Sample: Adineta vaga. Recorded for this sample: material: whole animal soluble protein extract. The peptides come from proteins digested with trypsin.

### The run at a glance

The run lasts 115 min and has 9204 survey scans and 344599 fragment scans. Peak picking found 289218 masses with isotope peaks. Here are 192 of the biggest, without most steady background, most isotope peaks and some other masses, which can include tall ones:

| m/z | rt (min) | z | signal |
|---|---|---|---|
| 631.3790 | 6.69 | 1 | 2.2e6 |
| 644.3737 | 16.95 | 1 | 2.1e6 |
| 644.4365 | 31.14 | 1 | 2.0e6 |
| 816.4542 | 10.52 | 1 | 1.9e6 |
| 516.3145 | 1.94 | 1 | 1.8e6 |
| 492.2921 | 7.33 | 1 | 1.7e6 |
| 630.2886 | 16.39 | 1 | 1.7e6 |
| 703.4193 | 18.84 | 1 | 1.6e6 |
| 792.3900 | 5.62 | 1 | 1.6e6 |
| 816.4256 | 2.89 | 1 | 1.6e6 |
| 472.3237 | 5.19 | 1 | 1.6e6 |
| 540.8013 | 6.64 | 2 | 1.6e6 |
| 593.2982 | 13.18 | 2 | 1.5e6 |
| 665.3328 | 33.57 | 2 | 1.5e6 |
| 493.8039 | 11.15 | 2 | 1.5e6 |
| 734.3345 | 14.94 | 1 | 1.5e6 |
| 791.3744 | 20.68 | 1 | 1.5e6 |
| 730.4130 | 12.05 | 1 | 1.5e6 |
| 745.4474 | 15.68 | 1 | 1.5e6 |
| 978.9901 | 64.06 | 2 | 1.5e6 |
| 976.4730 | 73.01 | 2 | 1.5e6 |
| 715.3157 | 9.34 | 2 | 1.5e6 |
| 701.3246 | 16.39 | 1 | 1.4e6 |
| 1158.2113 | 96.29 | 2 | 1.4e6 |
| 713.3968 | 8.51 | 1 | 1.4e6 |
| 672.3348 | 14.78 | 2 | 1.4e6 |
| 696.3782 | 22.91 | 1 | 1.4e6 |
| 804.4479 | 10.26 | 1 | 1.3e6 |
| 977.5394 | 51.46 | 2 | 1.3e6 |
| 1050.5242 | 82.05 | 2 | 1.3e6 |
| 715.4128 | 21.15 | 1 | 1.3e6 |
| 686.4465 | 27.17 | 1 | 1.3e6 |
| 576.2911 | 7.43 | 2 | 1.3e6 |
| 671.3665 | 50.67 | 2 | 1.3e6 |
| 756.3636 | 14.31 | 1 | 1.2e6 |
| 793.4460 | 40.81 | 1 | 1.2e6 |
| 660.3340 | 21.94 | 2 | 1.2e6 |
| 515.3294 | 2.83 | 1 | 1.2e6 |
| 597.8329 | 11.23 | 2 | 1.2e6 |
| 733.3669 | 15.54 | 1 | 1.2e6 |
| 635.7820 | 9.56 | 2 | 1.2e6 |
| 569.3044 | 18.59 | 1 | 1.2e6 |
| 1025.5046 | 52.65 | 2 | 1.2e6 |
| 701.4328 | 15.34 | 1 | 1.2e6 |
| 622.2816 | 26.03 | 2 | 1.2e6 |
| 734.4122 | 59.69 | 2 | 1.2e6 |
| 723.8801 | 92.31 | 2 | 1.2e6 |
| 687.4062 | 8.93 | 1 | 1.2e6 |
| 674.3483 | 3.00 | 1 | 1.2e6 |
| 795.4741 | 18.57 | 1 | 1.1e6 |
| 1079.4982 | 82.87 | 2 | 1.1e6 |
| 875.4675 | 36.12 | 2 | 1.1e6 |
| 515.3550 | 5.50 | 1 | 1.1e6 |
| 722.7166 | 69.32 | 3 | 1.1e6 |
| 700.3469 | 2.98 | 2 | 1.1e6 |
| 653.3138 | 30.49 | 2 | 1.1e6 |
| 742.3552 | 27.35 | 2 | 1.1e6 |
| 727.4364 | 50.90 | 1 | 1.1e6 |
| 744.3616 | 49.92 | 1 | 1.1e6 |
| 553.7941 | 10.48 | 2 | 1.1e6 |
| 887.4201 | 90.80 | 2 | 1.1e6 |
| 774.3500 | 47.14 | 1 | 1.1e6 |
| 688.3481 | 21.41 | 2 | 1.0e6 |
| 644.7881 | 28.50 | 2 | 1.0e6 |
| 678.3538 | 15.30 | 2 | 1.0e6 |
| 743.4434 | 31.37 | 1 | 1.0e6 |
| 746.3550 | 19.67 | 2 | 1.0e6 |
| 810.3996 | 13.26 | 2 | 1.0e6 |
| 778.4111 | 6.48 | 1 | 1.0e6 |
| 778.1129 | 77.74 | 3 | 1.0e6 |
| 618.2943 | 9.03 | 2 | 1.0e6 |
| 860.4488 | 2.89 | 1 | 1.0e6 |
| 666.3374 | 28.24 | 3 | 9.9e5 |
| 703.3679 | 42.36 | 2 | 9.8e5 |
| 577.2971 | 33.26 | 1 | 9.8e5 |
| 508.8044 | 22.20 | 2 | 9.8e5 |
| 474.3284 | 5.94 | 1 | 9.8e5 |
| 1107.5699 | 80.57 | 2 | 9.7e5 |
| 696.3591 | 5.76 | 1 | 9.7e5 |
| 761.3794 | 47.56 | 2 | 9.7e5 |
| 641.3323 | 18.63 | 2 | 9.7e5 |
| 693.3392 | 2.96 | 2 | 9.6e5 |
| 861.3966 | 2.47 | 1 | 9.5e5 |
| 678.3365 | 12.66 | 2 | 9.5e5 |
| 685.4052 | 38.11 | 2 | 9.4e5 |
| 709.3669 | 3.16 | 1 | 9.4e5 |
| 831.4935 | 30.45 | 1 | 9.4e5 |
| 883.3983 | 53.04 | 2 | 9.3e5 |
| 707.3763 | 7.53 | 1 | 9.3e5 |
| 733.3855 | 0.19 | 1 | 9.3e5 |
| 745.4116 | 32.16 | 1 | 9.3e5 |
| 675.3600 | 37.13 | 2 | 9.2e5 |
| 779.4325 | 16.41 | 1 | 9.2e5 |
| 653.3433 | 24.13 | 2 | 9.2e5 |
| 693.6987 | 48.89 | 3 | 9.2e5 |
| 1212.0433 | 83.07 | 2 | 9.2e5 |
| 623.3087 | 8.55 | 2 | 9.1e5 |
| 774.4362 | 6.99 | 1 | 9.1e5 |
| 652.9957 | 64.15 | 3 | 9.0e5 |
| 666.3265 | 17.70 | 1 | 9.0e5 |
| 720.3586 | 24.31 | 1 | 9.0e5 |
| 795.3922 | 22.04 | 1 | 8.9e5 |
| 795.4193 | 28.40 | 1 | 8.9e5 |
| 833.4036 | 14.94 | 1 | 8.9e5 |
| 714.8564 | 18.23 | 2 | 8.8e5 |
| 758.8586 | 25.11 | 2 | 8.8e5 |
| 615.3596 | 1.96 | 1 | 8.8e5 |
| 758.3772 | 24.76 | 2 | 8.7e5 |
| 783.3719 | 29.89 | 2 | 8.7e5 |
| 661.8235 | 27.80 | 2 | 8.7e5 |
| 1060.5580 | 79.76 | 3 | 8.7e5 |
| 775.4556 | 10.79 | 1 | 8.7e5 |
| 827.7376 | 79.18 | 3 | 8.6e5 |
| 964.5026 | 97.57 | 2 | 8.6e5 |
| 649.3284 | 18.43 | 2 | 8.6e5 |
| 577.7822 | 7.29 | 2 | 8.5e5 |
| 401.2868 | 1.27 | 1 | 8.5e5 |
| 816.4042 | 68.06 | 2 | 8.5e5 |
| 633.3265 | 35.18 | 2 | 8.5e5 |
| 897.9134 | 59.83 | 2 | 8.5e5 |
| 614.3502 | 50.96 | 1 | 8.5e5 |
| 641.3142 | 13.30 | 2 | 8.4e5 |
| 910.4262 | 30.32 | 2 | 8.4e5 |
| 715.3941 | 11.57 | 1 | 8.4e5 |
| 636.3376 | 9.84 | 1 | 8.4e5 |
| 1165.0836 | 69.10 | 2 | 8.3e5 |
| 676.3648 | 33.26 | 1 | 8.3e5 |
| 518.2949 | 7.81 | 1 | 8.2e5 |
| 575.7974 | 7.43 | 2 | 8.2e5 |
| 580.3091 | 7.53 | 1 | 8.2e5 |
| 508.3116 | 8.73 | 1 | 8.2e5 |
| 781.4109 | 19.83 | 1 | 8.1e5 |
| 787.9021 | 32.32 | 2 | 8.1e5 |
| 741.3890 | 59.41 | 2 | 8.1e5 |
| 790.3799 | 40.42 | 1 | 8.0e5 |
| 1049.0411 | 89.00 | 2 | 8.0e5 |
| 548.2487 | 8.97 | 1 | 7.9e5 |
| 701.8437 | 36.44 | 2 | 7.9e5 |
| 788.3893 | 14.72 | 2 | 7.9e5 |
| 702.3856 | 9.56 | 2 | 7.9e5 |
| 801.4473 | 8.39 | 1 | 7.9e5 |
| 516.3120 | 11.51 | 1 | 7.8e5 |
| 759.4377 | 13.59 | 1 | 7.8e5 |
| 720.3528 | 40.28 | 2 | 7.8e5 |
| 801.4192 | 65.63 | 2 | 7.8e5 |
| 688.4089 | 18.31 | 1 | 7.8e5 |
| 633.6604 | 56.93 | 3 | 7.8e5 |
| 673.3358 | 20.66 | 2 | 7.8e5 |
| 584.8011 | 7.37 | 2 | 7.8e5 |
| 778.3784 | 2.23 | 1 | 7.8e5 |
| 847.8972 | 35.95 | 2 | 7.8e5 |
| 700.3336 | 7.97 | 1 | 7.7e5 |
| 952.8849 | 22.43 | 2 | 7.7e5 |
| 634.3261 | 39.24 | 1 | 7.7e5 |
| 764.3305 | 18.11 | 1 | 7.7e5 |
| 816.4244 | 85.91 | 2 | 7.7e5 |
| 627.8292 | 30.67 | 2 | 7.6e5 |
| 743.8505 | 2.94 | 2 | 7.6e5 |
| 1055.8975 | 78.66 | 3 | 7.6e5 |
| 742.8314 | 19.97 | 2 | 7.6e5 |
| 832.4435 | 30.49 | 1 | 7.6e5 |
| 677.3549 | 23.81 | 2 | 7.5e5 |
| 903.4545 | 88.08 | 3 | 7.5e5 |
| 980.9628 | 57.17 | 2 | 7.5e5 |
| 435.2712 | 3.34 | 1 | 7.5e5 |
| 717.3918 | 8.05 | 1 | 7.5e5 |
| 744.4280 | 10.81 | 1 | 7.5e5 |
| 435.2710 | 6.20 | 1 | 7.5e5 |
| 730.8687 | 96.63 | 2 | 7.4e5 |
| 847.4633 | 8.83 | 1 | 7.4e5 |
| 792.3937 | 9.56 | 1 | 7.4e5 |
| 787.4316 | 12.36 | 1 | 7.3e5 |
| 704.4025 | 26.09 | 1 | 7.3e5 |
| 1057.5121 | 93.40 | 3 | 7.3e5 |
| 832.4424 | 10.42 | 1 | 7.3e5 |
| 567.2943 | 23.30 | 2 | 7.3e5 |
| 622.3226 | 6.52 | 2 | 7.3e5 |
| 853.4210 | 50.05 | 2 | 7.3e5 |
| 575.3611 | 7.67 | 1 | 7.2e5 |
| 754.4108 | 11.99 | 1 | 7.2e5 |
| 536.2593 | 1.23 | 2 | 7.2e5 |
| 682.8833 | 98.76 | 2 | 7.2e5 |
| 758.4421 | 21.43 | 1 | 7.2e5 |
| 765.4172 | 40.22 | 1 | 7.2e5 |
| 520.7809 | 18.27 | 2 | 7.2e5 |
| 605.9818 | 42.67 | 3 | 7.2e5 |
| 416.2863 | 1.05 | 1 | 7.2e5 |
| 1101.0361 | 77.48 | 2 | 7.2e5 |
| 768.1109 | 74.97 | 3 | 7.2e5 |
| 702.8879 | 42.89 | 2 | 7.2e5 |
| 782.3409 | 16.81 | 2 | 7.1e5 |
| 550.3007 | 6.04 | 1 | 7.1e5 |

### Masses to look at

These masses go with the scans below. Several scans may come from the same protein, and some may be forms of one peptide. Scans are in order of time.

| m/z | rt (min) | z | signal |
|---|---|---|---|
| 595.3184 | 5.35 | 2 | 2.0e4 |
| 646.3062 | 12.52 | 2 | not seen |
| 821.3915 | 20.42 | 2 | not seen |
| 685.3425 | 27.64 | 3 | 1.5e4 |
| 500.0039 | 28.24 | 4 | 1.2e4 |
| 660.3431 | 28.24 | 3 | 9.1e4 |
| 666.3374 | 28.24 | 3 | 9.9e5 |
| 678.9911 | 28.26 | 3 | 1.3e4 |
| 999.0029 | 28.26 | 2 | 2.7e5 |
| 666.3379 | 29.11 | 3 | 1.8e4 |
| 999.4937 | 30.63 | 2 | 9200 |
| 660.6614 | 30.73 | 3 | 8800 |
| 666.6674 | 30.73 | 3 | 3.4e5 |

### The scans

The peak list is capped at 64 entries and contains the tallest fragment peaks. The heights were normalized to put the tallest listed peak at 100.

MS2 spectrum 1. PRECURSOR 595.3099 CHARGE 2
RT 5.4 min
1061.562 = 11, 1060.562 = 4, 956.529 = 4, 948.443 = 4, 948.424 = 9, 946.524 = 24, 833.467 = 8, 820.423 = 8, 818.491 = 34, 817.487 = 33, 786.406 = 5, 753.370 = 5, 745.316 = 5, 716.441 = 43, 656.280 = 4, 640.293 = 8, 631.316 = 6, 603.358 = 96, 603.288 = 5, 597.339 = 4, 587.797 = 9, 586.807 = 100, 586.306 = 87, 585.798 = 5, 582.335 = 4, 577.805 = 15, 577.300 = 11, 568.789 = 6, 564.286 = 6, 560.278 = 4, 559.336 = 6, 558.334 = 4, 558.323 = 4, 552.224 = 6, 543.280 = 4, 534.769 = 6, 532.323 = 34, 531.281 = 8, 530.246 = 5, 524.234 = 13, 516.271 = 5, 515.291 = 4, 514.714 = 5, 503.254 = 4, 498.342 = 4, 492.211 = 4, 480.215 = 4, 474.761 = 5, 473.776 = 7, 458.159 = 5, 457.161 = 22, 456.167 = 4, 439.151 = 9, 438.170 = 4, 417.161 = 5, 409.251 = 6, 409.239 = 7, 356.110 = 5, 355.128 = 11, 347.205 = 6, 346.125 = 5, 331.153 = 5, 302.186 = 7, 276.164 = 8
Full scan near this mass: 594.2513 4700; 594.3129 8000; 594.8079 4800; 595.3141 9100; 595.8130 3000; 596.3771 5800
Top candidate: QDETIAK[Carbamidomethyl]ATR
Match confidence: 75%
Alternatives: none
Protein: Myosin heavy chain (EDS130_LOCUS17796, A0A814KYG7, Adineta ricciae), if the peptide is right
Labelled peaks: 276.164 y2, 302.186 y5++, 346.125 int. DET, 347.205 y3, 355.128 b3-H2O, 356.110 b3-NH3, 409.251 y7++, 456.167 b4-H2O, 457.161 b4-NH3, 473.776 y8++, 515.291 y4-NH3, 531.281 y9++, 532.323 y4, 586.306 precursor-H2O++, 586.807 precursor-NH3++, 603.358 y5, 640.293 b6-H2O, 716.441 y6, 817.487 y7, 818.491 y7 13C, 946.524 y8, 1061.562 y9

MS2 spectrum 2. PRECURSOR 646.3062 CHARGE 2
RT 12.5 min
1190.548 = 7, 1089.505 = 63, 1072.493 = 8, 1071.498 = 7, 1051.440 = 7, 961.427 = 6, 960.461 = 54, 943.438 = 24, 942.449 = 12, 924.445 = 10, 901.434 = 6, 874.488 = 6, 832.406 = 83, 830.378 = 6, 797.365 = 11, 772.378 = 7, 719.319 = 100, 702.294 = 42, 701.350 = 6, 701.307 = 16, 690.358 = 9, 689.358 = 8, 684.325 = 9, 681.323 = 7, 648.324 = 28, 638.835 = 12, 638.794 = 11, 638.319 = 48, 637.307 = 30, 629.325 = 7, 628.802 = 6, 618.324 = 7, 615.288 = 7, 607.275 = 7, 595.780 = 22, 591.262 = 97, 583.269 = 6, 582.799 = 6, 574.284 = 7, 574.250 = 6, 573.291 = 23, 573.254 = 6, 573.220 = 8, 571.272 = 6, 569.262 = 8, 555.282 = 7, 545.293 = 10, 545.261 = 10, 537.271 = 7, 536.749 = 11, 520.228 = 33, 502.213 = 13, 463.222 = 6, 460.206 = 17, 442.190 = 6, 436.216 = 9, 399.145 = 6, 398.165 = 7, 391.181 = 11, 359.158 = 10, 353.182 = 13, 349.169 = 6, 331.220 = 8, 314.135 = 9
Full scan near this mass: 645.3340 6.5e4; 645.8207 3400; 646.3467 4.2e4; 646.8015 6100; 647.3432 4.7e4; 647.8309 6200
Top candidate: TTEQLQAEEDK
Match confidence: 99%
Alternatives: none
Protein: Myosin heavy chain (EDS130_LOCUS17796, A0A814KYG7, Adineta ricciae)
Labelled peaks: 314.135 b3-H2O, 359.158 int. TEQ, 391.181 y3, 442.190 b4-H2O, 460.206 b4, 502.213 y4-H2O, 520.228 y4, 536.749 y9-NH3++, 545.261 y9++, 545.293 a5, 555.282 b5-H2O, 573.254 y5-H2O, 573.291 b5, 591.262 y5, 595.780 y10++, 637.307 precursor-H2O++, 684.325 b6-NH3, 701.307 y6-H2O, 701.350 b6, 702.294 y6-NH3, 719.319 y6, 772.378 b7, 832.406 y7, 901.434 b8, 942.449 y8-H2O, 943.438 y8-NH3, 960.461 y8, 1071.498 y9-H2O, 1072.493 y9-NH3, 1089.505 y9, 1190.548 y10

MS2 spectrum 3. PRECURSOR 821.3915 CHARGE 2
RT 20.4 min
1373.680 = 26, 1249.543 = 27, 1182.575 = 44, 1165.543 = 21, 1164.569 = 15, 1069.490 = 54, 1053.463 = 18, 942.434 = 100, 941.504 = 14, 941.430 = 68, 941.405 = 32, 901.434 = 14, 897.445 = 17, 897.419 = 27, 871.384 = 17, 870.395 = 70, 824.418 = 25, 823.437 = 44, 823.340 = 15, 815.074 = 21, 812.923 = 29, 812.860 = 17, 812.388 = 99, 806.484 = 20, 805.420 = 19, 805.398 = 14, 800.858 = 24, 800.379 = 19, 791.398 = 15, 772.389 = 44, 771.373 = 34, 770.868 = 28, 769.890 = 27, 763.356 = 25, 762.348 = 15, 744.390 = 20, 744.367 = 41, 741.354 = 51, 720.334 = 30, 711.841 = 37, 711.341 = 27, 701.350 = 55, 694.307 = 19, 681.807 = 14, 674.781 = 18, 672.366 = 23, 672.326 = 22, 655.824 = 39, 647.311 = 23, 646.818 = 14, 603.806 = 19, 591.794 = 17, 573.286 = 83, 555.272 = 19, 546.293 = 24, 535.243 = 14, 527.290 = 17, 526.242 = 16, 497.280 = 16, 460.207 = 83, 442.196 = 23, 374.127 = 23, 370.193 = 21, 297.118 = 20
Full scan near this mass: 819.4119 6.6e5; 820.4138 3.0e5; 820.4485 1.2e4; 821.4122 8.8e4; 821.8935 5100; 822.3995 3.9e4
Against scan 2, the neutral mass is about 350.17 Da heavier. The peaks in common include that scan's b4, b5, b6, b7 and b8. Moved by the same mass: scan 2's y3 to 741.354 (y6 here), y4 to 870.395 (y7 here), y5 to 941.430 (y8 here), y6 to 1069.490 (y9 here), y7 to 1182.575 (y10 here).
Top candidate: TTEQLQAEEDKVNH
Match confidence: 99%
Alternatives: none
Protein: Myosin heavy chain (EDS130_LOCUS17796, A0A814KYG7, Adineta ricciae)
Labelled peaks: 442.196 b4-H2O, 460.207 b4, 497.280 y4, 526.242 y9-H2O++, 535.243 y9++, 555.272 b5-H2O, 573.286 b5, 591.794 y10++, 646.818 y11-H2O++, 647.311 y11-NH3++, 655.824 y11++, 701.350 b6, 711.341 y12-H2O++, 711.841 y12-NH3++, 720.334 y12++, 741.354 y6, 744.390 a7, 762.348 y13-NH3++, 770.868 y13++, 771.373 y13++ 13C, 772.389 b7, 812.388 precursor-H2O++, 870.395 y7, 901.434 b8, 941.430 y8, 1069.490 y9, 1164.569 y10-H2O, 1165.543 y10-NH3, 1182.575 y10

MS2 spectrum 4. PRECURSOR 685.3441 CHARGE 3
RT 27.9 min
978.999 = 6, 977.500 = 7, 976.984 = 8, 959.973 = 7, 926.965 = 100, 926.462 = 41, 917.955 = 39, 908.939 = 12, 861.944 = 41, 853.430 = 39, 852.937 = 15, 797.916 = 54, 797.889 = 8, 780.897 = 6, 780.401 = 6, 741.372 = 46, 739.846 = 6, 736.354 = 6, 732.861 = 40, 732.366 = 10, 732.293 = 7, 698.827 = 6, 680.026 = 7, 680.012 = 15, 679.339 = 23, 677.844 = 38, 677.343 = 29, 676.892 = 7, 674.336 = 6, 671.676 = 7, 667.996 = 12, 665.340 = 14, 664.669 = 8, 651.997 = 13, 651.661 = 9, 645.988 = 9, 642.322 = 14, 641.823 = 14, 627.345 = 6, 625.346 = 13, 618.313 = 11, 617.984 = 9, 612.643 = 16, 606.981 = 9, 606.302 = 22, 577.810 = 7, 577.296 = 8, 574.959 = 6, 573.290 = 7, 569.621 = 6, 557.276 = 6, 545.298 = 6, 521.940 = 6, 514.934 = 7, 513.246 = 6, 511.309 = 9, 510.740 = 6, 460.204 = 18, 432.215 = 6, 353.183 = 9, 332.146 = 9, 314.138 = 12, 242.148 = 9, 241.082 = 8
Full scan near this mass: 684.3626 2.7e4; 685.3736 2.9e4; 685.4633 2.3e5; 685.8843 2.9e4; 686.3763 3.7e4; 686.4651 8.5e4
Relative to scan 3, the neutral mass is about 412.24 Da heavier. Shared peaks include scan 3's b4 and b5. Moved by the same mass, divided by the ion's charge: scan 3's y9++ to 741.372 (y12++ here), y10++ to 797.916 (y13++ here), y11++ to 861.944 (y14++ here), y12++ to 926.462 (y15++ here), y13++ to 976.984 (y16++ here).
Top candidate: TTEQLQAEEDK[Carbamidomethyl]VNHLNK
Match confidence: 60%
Alternatives: none
Protein: Myosin heavy chain (EDS130_LOCUS17796, A0A814KYG7, Adineta ricciae), if the peptide is right
Labelled peaks: 242.148 int. QL, 314.138 b3-H2O, 332.146 b3, 460.204 b4, 573.290 b5, 577.296 y9++, 625.346 y5, 641.823 y10++, 642.322 y10++ 13C, 651.661 y16+++, 651.997 y16+++ 13C, 677.343 y11++, 677.844 y11++ 13C, 679.339 precursor-H2O+++, 732.366 y12-H2O++, 732.861 y12-NH3++, 741.372 y12++, 797.916 y13++, 852.937 y14-H2O++, 853.430 y14-NH3++, 861.944 y14++, 917.955 y15-NH3++, 926.462 y15++, 976.984 y16++

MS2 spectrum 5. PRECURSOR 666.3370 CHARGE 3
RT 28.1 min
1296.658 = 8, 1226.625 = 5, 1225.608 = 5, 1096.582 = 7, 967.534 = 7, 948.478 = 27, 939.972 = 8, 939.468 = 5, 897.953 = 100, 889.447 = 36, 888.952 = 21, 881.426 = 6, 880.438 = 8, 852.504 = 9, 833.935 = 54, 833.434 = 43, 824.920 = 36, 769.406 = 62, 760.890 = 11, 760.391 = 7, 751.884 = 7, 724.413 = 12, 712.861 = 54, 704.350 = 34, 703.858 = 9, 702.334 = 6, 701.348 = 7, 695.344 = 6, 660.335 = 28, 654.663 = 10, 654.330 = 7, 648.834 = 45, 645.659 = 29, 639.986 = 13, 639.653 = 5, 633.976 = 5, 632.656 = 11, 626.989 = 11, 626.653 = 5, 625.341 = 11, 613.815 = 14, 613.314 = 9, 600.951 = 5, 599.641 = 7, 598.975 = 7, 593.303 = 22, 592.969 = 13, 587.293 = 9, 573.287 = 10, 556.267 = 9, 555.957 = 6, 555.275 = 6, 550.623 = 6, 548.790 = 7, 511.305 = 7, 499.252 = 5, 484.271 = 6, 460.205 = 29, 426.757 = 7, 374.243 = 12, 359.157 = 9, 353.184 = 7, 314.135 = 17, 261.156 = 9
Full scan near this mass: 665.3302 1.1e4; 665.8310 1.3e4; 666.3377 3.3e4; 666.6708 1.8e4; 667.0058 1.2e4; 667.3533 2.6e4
Compared with scan 3, the neutral mass is about 355.22 Da heavier. Recurring here: scan 3's b4, b5 and b6. Moved by the same mass, divided by the ion's charge: that scan's y4 to 852.504 (y7 here), y6 to 1096.582 (y9 here), y7 to 1225.608 (y10 here), y8 to 1296.658 (y11 here), y9++ to 712.861 (y12++ here).
Top candidate: TTEQLQAEEDKVNHLNK
Match confidence: 99%
Alternatives: none
Protein: Myosin heavy chain (EDS130_LOCUS17796, A0A814KYG7, Adineta ricciae)
Labelled peaks: 261.156 y2, 314.135 b3-H2O, 359.157 int. TEQ, 374.243 y3, 426.757 y7++, 460.205 b4, 484.271 y8++, 499.252 int. EQLQ, 511.305 y4, 548.790 y9++, 555.275 b5-H2O, 555.957 y14+++, 556.267 b5-NH3, 573.287 b5, 598.975 y15+++, 613.314 y10++, 625.341 y5, 632.656 y16+++, 648.834 y11++, 660.335 precursor-H2O+++, 701.348 b6, 703.858 y12-H2O++, 704.350 y12-NH3++, 712.861 y12++, 724.413 y6, 760.391 y13-H2O++, 760.890 y13-NH3++, 769.406 y13++, 824.920 y14-NH3++, 833.434 y14++, 833.935 y14++ 13C, 852.504 y7, 888.952 y15-H2O++, 889.447 y15-NH3++, 897.953 y15++, 939.468 y16-H2O++, 939.972 y16-NH3++, 948.478 y16++, 967.534 y8, 1096.582 y9, 1225.608 y10, 1296.658 y11

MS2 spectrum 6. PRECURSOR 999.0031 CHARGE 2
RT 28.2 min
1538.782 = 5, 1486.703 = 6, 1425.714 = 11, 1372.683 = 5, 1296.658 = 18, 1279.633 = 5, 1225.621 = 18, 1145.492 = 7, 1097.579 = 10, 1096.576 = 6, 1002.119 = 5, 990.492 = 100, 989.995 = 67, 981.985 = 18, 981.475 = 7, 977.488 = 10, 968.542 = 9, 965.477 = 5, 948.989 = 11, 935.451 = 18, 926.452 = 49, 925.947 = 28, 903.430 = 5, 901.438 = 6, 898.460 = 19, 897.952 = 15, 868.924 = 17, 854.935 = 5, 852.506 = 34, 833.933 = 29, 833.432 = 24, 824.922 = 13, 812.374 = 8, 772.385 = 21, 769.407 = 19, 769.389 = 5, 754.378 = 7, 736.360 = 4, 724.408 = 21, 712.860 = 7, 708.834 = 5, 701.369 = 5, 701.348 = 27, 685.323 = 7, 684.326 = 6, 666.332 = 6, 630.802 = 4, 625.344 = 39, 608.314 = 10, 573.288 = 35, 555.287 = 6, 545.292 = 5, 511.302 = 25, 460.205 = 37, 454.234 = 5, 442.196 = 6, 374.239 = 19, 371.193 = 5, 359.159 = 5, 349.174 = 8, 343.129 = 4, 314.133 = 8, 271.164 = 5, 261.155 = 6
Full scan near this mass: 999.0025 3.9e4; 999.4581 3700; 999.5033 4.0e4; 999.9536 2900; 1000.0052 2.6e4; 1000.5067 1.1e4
The same neutral mass as scan 5, in a different charge state and at about the same time. Shared peaks include scan 5's y7, y9, y10, y11, y12++, y13++, y14++ and y15++.
Top candidate: TTEQLQAEEDKVNHLNK
Match confidence: 99%
Alternatives: none
Protein: Myosin heavy chain (EDS130_LOCUS17796, A0A814KYG7, Adineta ricciae)
Labelled peaks: 261.155 y2, 314.133 b3-H2O, 359.159 int. TEQ, 371.193 int. EQL, 374.239 y3, 442.196 b4-H2O, 460.205 b4, 511.302 y4, 545.292 a5, 573.288 b5, 608.314 y5-NH3, 625.344 y5, 684.326 b6-NH3, 701.348 b6, 712.860 y12++, 724.408 y6, 754.378 b7-H2O, 769.407 y13++, 772.385 b7, 812.374 b14++, 824.922 y14-NH3++, 833.432 y14++, 833.933 y14++ 13C, 852.506 y7, 868.924 b15++, 897.952 y15++, 898.460 y15++ 13C, 901.438 b8, 925.947 b16++, 926.452 b16++ 13C, 989.995 precursor-H2O++, 990.492 precursor-NH3++, 1096.576 y9, 1145.492 b10, 1225.621 y10, 1279.633 y11-NH3, 1296.658 y11, 1486.703 b13

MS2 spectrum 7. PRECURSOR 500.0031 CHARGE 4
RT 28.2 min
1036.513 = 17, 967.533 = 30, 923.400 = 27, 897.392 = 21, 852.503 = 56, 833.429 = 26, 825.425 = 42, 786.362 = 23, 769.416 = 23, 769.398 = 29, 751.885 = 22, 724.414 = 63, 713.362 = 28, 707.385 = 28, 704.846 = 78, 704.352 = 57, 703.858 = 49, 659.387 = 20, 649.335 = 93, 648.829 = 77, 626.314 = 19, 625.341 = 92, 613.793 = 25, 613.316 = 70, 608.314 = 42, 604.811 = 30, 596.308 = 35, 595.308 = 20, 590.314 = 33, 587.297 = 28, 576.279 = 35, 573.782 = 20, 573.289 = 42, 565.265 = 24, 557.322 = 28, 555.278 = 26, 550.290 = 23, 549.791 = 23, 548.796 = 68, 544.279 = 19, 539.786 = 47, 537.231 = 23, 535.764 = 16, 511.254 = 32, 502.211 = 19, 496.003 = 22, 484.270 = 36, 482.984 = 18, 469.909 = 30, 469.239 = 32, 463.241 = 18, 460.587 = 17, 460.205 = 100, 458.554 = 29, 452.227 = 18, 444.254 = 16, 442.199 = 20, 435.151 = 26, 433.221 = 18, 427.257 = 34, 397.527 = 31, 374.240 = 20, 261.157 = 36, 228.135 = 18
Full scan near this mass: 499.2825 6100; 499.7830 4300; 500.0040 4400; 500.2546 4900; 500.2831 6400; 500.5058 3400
The same neutral mass as scan 5, in a different charge state and at about the same time. Recurring here: scan 5's y7, y8, y8++, y9++, y10++, y11++, y13++ and y14++.
Top candidate: TTEQLQAEEDKVNHLNK
Match confidence: 99%
Alternatives: none
Protein: Myosin heavy chain (EDS130_LOCUS17796, A0A814KYG7, Adineta ricciae)
Labelled peaks: 228.135 int. LN, 261.157 y2, 374.240 y3, 442.199 b4-H2O, 460.205 b4, 484.270 y8++, 502.211 int. EEDK, 539.786 y9-H2O++, 548.796 y9++, 555.278 b5-H2O, 573.289 b5, 608.314 y5-NH3, 613.316 y10++, 625.341 y5, 648.829 y11++, 649.335 y11++ 13C, 703.858 y12-H2O++, 704.352 y12-NH3++, 707.385 y6-NH3, 724.414 y6, 769.398 y13++, 833.429 y14++, 852.503 y7, 967.533 y8

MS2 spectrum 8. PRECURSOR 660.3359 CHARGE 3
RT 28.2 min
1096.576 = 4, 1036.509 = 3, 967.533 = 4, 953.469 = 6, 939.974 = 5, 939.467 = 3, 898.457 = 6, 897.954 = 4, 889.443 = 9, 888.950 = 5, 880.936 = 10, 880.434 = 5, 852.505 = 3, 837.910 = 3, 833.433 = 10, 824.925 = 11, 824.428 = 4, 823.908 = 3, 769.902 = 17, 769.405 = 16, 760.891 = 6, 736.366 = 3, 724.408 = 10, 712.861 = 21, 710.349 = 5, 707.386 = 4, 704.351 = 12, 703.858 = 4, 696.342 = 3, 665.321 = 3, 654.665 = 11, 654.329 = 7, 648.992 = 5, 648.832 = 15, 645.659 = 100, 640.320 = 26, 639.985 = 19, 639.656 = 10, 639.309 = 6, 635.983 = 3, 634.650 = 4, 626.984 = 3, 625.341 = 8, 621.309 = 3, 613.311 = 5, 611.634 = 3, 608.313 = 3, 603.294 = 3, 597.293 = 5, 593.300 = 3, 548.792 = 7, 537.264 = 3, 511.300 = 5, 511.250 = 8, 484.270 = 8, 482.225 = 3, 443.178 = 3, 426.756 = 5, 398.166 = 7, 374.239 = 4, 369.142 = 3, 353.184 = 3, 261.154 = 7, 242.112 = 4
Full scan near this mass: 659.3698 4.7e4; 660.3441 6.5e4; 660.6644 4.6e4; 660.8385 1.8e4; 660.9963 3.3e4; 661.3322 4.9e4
Relative to scan 7, the neutral mass is about 18.00 Da lighter. Shared peaks include that scan's y7, y8, y8++, y9++, y10++, y11++, y13++ and y14++.
Top candidate: TT[Dehydrated]EQLQAEEDKVNHLNK
Match confidence: 50%
Alternatives: TTE[Dehydrated]QLQAEEDKVNHLNK, 25%; T[Dehydrated]TEQLQAEEDKVNHLNK, 15%
These differ only in where the modification sits.
Protein: Myosin heavy chain (EDS130_LOCUS17796, A0A814KYG7, Adineta ricciae)
Labelled peaks for the leading candidate: 261.154 y2, 374.239 y3, 426.756 y7++, 484.270 y8++, 511.300 y4, 537.264 b5-H2O, 548.792 y9++, 608.313 y5-NH3, 613.311 y10++, 625.341 y5, 640.320 y11-NH3++, 648.832 y11++, 654.329 precursor-H2O+++, 654.665 precursor-NH3+++, 665.321 b6-H2O, 703.858 y12-H2O++, 704.351 y12-NH3++, 707.386 y6-NH3, 712.861 y12++, 724.408 y6, 736.366 b7-H2O, 760.891 y13-NH3++, 769.405 y13++, 769.902 y13++ 13C, 824.428 y14-H2O++, 824.925 y14-NH3++, 833.433 y14++, 852.505 y7, 888.950 y15-H2O++, 889.443 y15-NH3++, 897.954 y15++, 898.457 y15++ 13C, 939.467 y16++, 939.974 y16++ 13C, 967.533 y8, 1096.576 y9

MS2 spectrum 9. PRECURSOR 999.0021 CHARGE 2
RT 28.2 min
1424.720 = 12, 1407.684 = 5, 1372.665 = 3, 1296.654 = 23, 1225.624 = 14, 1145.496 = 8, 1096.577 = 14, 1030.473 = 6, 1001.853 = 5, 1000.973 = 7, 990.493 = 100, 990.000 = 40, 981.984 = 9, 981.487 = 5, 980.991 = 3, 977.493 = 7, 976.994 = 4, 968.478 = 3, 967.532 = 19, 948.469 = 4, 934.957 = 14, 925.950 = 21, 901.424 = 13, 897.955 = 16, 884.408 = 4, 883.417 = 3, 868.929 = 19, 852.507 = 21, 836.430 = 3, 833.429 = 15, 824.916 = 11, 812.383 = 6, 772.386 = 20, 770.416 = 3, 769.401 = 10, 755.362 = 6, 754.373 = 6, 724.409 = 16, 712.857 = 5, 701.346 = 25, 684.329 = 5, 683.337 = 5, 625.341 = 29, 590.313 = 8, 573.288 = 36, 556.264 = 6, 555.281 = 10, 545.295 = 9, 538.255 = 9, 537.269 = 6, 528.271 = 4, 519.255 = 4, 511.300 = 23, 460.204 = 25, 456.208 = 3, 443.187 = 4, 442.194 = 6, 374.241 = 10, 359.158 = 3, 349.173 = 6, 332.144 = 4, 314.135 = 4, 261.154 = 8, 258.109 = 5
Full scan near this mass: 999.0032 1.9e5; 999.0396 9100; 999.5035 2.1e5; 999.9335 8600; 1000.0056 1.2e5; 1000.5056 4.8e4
The same neutral mass as scan 5, in a different charge state and at about the same time. The peaks in common include that scan's y9, y10, y11, y12++, y13++, y14++, y15++ and y16++.
Top candidate: TTEQLQAEEDKVNHLNK
Match confidence: 99%
Alternatives: none
Protein: Myosin heavy chain (EDS130_LOCUS17796, A0A814KYG7, Adineta ricciae)
Labelled peaks: 258.109 int. EQ, 261.154 y2, 314.135 b3-H2O, 332.144 b3, 359.158 int. TEQ, 374.241 y3, 442.194 b4-H2O, 460.204 b4, 511.300 y4, 545.295 a5, 555.281 b5-H2O, 556.264 b5-NH3, 573.288 b5, 625.341 y5, 683.337 b6-H2O, 684.329 b6-NH3, 701.346 b6, 712.857 y12++, 724.409 y6, 754.373 b7-H2O, 755.362 b7-NH3, 769.401 y13++, 772.386 b7, 812.383 b14++, 824.916 y14-NH3++, 833.429 y14++, 852.507 y7, 868.929 b15++, 883.417 b8-H2O, 884.408 b8-NH3, 897.955 y15++, 901.424 b8, 925.950 b16++, 948.469 y16++, 967.532 y8, 990.000 precursor-H2O++, 990.493 precursor-NH3++, 1030.473 b9, 1096.577 y9, 1145.496 b10, 1225.624 y10, 1296.654 y11, 1372.665 b12, 1407.684 y12-NH3, 1424.720 y12

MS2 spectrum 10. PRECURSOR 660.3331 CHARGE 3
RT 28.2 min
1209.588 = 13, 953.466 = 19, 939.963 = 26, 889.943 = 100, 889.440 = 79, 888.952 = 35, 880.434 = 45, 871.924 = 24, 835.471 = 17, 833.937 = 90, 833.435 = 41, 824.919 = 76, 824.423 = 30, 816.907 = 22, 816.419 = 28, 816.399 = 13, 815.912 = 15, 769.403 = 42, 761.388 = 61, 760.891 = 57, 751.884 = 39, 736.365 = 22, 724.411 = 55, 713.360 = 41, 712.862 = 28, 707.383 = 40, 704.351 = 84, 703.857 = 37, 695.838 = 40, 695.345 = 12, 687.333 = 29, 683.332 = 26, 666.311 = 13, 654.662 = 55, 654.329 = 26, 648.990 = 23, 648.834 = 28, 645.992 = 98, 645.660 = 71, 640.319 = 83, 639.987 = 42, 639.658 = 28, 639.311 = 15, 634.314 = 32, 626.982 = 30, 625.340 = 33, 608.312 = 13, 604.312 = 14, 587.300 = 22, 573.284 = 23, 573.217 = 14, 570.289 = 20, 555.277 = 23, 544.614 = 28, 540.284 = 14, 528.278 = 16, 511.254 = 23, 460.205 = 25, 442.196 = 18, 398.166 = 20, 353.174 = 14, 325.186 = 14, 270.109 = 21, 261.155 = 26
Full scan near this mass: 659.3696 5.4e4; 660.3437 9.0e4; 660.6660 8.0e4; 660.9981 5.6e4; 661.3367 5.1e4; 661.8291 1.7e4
Compared with scan 7, the neutral mass is about 18.01 Da lighter. The peaks in common include that scan's y2, y5, y6, y11++, y13++ and y14++. Moved by the same mass: that scan's b4 to 442.196, b5 to 555.277.
Top candidate: TTE[Dehydrated]QLQAEEDKVNHLNK
Match confidence: 70%
Alternatives: T[Dehydrated]TEQLQAEEDKVNHLNK, 5%; TT[Dehydrated]EQLQAEEDKVNHLNK, 5%
These differ only in where the modification sits.
Protein: Myosin heavy chain (EDS130_LOCUS17796, A0A814KYG7, Adineta ricciae)
Labelled peaks for the leading candidate: 261.155 y2, 442.196 b4, 540.284 y9-NH3++, 555.277 b5, 604.312 y10-H2O++, 608.312 y5-NH3, 625.340 y5, 640.319 y11-NH3++, 648.834 y11++, 654.329 precursor-H2O+++, 654.662 precursor-NH3+++, 666.311 b6-NH3, 683.332 b6, 703.857 y12-H2O++, 704.351 y12-NH3++, 707.383 y6-NH3, 712.862 y12++, 713.360 y12++ 13C, 724.411 y6, 736.365 b7-H2O, 760.891 y13-NH3++, 761.388 y13-NH3++ 13C, 769.403 y13++, 824.423 y14-H2O++, 824.919 y14-NH3++, 833.435 y14++, 835.471 y7-NH3, 880.434 y15-NH3++, 888.952 y15++

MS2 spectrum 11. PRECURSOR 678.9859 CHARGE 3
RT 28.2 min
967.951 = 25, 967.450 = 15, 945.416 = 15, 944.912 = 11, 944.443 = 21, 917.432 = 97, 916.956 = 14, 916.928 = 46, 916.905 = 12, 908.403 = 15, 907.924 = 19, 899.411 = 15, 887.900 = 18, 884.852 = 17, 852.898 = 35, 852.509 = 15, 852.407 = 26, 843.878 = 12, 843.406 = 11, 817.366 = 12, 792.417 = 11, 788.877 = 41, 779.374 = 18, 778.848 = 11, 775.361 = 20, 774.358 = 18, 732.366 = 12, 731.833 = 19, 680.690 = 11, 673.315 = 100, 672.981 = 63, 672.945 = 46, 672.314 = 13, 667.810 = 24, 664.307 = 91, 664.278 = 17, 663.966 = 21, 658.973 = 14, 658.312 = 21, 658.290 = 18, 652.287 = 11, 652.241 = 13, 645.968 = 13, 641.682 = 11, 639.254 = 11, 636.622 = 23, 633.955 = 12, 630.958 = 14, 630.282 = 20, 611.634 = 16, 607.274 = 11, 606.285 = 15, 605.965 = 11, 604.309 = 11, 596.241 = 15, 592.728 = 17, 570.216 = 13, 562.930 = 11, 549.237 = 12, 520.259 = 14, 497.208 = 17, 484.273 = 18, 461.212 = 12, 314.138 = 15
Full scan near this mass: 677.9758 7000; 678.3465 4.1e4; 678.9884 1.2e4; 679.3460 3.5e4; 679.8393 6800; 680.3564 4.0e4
Against scan 6, this peptide measures about 37.94 Da heavier. The peaks in common include scan 6's y7. Moved by the same mass, divided by the ion's charge: scan 6's b15++ to 887.900, b16++ to 944.912, y12++ to 731.833, y14++ to 852.407, y15++ to 916.928.
Top candidate: TTEQLQAEEDKVNHLNK, carrying a calcium ion in place of two protons (+37.947 Da) at an undetermined site
Match confidence: 90%
Alternatives: none
Protein: Myosin heavy chain (EDS130_LOCUS17796, A0A814KYG7, Adineta ricciae)
Labelled peaks: 314.138 b3-H2O, 484.273 y8++, 667.810 y11++, 672.981 precursor-H2O+++, 673.315 precursor-NH3+++, 731.833 y12++, 779.374 y13-H2O++, 843.406 y14-H2O++, 852.407 y14++, 852.509 y7, 887.900 b15++, 907.924 y15-H2O++, 908.403 y15-NH3++, 916.928 y15++, 917.432 y15++ 13C, 944.912 b16++, 945.416 b16++ 13C, 967.450 y16++, 967.951 y16++ 13C

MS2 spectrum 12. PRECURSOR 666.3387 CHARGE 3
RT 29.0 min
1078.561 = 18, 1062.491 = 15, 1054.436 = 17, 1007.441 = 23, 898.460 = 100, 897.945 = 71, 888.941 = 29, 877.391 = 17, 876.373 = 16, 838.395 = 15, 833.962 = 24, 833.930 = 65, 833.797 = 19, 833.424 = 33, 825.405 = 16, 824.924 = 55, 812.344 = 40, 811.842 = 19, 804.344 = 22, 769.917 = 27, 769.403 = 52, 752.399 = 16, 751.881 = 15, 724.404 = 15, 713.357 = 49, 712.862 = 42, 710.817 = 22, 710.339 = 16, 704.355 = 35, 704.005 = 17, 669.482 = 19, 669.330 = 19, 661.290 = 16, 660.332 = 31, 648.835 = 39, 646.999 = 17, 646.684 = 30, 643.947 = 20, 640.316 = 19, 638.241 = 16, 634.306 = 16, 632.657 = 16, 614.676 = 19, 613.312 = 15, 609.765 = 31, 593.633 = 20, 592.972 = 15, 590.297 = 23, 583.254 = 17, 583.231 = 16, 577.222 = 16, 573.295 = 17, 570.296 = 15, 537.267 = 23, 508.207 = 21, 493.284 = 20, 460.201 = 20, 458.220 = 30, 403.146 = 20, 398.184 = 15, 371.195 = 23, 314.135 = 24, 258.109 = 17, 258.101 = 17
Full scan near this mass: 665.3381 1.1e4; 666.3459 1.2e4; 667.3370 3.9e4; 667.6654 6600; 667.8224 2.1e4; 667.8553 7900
Same neutral mass as scan 6, at another charge. Recurring here: scan 6's b4, b5, y6, y12++, y13++, y14++ and y15++.
Top candidate: TTEQLQAEEDKVNHLNK
Match confidence: 90%
Alternatives: none
Protein: Myosin heavy chain (EDS130_LOCUS17796, A0A814KYG7, Adineta ricciae)
Labelled peaks: 314.135 b3-H2O, 371.195 int. EQL, 460.201 b4, 493.284 y4-H2O, 573.295 b5, 613.312 y10++, 632.657 y16+++, 640.316 y11-NH3++, 648.835 y11++, 660.332 precursor-H2O+++, 704.355 y12-NH3++, 712.862 y12++, 724.404 y6, 769.403 y13++, 824.924 y14-NH3++, 833.424 y14++, 833.930 y14++ 13C, 888.941 y15-H2O++, 897.945 y15++, 1078.561 y9-H2O

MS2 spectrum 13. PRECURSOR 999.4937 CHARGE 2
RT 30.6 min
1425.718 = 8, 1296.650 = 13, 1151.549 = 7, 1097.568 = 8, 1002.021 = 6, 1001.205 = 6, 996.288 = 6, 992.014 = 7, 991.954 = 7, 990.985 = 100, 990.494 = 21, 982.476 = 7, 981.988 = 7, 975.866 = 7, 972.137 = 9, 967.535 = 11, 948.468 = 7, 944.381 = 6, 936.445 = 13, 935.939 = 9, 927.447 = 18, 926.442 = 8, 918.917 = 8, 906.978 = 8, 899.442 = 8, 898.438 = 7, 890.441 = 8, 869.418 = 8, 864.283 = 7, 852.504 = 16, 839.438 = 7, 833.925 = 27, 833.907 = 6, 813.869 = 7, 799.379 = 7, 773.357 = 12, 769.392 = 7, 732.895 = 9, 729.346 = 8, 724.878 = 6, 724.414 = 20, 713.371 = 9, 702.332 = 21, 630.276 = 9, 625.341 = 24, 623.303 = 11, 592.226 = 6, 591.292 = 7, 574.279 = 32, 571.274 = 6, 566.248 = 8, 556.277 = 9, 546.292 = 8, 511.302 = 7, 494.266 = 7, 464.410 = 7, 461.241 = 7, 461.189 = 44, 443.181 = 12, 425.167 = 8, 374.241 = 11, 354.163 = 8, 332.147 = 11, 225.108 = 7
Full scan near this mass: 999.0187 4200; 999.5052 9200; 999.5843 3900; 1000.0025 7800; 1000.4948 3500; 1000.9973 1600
Top candidate: TTEELQAEEDKVNHINK
Match confidence: 50%
Alternatives: TTEELQAEEDKVNHLNK, 50%
I/L variants: identical fragment masses.
Protein: Myosin heavy chain (EDS130_LOCUS17796, A0A814KYG7, Adineta ricciae) (or a close relative)
Labelled peaks for the leading candidate: 332.147 b3, 374.241 y3, 443.181 b4-H2O, 461.189 b4, 494.266 y4-NH3, 511.302 y4, 574.279 b5, 625.341 y5, 702.332 b6, 724.414 y6, 769.392 y13++, 773.357 b7, 833.925 y14++, 852.504 y7, 869.418 b15++, 898.438 y15++, 926.442 b16++, 967.535 y8, 990.494 precursor-H2O++, 990.985 precursor-NH3++, 1296.650 y11

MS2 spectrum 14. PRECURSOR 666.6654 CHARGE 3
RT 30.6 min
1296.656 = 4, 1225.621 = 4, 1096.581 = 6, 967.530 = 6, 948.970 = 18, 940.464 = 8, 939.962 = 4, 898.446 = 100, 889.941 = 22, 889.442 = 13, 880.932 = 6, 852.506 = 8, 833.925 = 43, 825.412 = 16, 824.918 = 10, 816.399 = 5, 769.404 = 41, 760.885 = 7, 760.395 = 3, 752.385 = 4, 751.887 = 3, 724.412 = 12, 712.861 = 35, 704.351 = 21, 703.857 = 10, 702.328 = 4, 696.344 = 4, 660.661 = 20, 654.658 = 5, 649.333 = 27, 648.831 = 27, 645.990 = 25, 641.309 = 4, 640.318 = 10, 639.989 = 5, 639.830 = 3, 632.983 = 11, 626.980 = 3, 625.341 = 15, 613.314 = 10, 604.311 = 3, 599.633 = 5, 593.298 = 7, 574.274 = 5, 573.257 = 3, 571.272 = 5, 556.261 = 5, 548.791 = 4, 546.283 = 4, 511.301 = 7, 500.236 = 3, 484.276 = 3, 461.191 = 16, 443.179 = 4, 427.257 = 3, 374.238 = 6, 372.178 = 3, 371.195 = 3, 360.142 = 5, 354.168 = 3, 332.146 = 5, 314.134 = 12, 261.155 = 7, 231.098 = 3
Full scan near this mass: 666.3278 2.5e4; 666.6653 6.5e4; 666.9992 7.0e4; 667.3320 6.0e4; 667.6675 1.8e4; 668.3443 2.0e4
Top candidate: TTEELQAEEDKVNHINK
Match confidence: 50%
Alternatives: TTEELQAEEDKVNHLNK, 50%
I/L variants: identical fragment masses.
Protein: Myosin heavy chain (EDS130_LOCUS17796, A0A814KYG7, Adineta ricciae) (or a close relative)
Labelled peaks for the leading candidate: 231.098 int. TE, 261.155 y2, 314.134 b3-H2O, 332.146 b3, 354.168 int. EEL-H2O, 360.142 int. TEE, 371.195 int. ELQ, 372.178 int. EEL, 374.238 y3, 443.179 b4-H2O, 461.191 b4, 484.276 y8++, 500.236 int. EELQ, 511.301 y4, 548.791 y9++, 556.261 b5-H2O, 574.274 b5, 604.311 y10-H2O++, 613.314 y10++, 625.341 y5, 632.983 y16+++, 639.830 y11-H2O++, 640.318 y11-NH3++, 648.831 y11++, 649.333 y11++ 13C, 660.661 precursor-H2O+++, 702.328 b6, 703.857 y12-H2O++, 704.351 y12-NH3++, 712.861 y12++, 724.412 y6, 760.395 y13-H2O++, 760.885 y13-NH3++, 769.404 y13++, 824.918 y14-H2O++, 825.412 y14-NH3++, 833.925 y14++, 852.506 y7, 889.442 y15-H2O++, 889.941 y15-NH3++, 898.446 y15++, 939.962 y16-H2O++, 940.464 y16-NH3++, 948.970 y16++, 967.530 y8, 1096.581 y9, 1225.621 y10, 1296.656 y11

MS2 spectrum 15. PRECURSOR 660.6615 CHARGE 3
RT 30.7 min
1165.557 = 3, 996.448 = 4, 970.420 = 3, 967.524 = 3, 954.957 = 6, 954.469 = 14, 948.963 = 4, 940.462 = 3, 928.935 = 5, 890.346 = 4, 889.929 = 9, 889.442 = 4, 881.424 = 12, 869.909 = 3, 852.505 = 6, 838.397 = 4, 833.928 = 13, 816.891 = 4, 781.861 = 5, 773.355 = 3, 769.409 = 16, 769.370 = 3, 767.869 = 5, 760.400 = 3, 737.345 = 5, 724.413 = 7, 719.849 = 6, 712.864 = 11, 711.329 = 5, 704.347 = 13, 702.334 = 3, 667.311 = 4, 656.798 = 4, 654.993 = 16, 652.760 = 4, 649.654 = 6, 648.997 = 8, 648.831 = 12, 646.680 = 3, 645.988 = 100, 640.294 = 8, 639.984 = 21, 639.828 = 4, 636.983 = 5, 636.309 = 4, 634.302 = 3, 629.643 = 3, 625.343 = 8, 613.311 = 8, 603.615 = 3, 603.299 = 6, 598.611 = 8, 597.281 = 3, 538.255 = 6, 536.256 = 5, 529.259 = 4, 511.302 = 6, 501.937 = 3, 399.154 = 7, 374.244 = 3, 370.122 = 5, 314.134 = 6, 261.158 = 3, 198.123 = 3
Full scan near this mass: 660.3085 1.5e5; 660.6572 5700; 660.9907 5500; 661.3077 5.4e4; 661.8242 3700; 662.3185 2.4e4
Top candidate: TTE[Dehydrated]ELQAEEDKVNHINK
Match confidence: 50%
Alternatives: T[Dehydrated]TEELQAEEDKVNHINK, 15%; T[Dehydrated]TEELQAEEDKVNHLNK, 15%; TT[Dehydrated]EELQAEEDKVNHINK, 5%
Protein: Myosin heavy chain (EDS130_LOCUS17796, A0A814KYG7, Adineta ricciae) (or a close relative)
Labelled peaks for the leading candidate: 261.158 y2, 314.134 b3, 374.244 y3, 511.302 y4, 538.255 b5-H2O, 613.311 y10++, 625.343 y5, 639.828 y11-H2O++, 648.831 y11++, 654.993 precursor-NH3+++, 704.347 y12-NH3++, 712.864 y12++, 724.413 y6, 737.345 b7-H2O, 760.400 y13-H2O++, 769.409 y13++, 833.928 y14++, 852.505 y7, 889.442 y15++, 967.524 y8

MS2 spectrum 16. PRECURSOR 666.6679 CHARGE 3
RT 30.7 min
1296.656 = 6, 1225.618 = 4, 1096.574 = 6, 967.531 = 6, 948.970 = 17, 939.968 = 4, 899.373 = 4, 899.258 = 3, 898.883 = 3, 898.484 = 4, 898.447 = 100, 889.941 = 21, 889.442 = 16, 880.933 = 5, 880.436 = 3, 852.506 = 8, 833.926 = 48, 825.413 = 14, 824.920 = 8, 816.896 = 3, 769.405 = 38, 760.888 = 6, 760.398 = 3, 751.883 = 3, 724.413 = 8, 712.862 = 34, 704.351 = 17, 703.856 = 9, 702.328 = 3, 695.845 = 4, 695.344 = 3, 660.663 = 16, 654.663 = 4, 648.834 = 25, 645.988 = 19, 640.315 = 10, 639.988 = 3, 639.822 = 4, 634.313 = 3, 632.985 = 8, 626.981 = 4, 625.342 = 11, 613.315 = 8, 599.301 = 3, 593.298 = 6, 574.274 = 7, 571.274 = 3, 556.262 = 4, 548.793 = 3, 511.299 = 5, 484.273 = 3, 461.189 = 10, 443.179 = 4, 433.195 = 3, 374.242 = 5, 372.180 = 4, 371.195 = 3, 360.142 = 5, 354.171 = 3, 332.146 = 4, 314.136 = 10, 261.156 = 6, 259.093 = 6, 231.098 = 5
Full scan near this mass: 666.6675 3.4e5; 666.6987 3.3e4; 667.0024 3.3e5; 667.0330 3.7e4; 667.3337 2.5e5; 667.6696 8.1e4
Top candidate: TTEELQAEEDKVNHINK
Match confidence: 50%
Alternatives: TTEELQAEEDKVNHLNK, 50%
I/L variants: identical fragment masses.
Protein: Myosin heavy chain (EDS130_LOCUS17796, A0A814KYG7, Adineta ricciae) (or a close relative)
Labelled peaks for the leading candidate: 231.098 int. TE, 259.093 int. EE, 261.156 y2, 314.136 b3-H2O, 332.146 b3, 360.142 int. TEE, 371.195 int. ELQ, 372.180 int. EEL, 374.242 y3, 433.195 a4, 443.179 b4-H2O, 461.189 b4, 484.273 y8++, 511.299 y4, 548.793 y9++, 556.262 b5-H2O, 574.274 b5, 599.301 y15+++, 613.315 y10++, 625.342 y5, 632.985 y16+++, 639.822 y11-H2O++, 640.315 y11-NH3++, 648.834 y11++, 660.663 precursor-H2O+++, 702.328 b6, 703.856 y12-H2O++, 704.351 y12-NH3++, 712.862 y12++, 724.413 y6, 760.398 y13-H2O++, 760.888 y13-NH3++, 769.405 y13++, 824.920 y14-H2O++, 825.413 y14-NH3++, 833.926 y14++, 852.506 y7, 889.442 y15-H2O++, 889.941 y15-NH3++, 898.447 y15++, 939.968 y16-H2O++, 948.970 y16++, 967.531 y8, 1096.574 y9, 1225.618 y10, 1296.656 y11

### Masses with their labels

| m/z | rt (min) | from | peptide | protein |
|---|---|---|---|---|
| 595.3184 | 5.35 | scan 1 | QDETIAK[Carbamidomethyl]ATR (uncertain) | Myosin heavy chain (A0A814KYG7), if the peptide is right |
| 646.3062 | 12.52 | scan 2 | TTEQLQAEEDK | Myosin heavy chain (A0A814KYG7) |
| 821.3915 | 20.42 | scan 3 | TTEQLQAEEDKVNH | Myosin heavy chain (A0A814KYG7) |
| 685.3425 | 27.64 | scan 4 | TTEQLQAEEDK[Carbamidomethyl]VNHLNK (uncertain) | Myosin heavy chain (A0A814KYG7), if the peptide is right |
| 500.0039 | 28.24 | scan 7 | TTEQLQAEEDKVNHLNK | Myosin heavy chain (A0A814KYG7) |
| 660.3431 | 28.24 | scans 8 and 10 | TTE[Dehydrated]QLQAEEDKVNHLNK (site uncertain) | Myosin heavy chain (A0A814KYG7) |
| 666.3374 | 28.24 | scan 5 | TTEQLQAEEDKVNHLNK | Myosin heavy chain (A0A814KYG7) |
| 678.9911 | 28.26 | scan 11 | TTEQLQAEEDKVNHLNK, carrying a calcium ion in place of two protons (+37.947 Da) at an undetermined site | Myosin heavy chain (A0A814KYG7) |
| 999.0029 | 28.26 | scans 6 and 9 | TTEQLQAEEDKVNHLNK | Myosin heavy chain (A0A814KYG7) |
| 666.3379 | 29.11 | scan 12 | TTEQLQAEEDKVNHLNK | Myosin heavy chain (A0A814KYG7) |
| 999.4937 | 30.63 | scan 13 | TTEELQAEEDKVNHINK (I or L uncertain) | Myosin heavy chain (A0A814KYG7) (or a close relative) |
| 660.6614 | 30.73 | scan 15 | TTE[Dehydrated]ELQAEEDKVNHINK (site uncertain) | Myosin heavy chain (A0A814KYG7) (or a close relative) |
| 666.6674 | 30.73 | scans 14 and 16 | TTEELQAEEDKVNHINK (I or L uncertain) | Myosin heavy chain (A0A814KYG7) (or a close relative) |

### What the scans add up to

- Scans 2, 3, 5, 6, 7, 8, 9, 10, 11, 12, 13, 14, 15 and 16: 4 peptides of Myosin heavy chain (EDS130_LOCUS17796, A0A814KYG7, Adineta ricciae). These scans cover residues 1012-1028 of its 2309 residues. 1 of the peptides could also come from a close relative. Scans 1 and 4 may belong here too.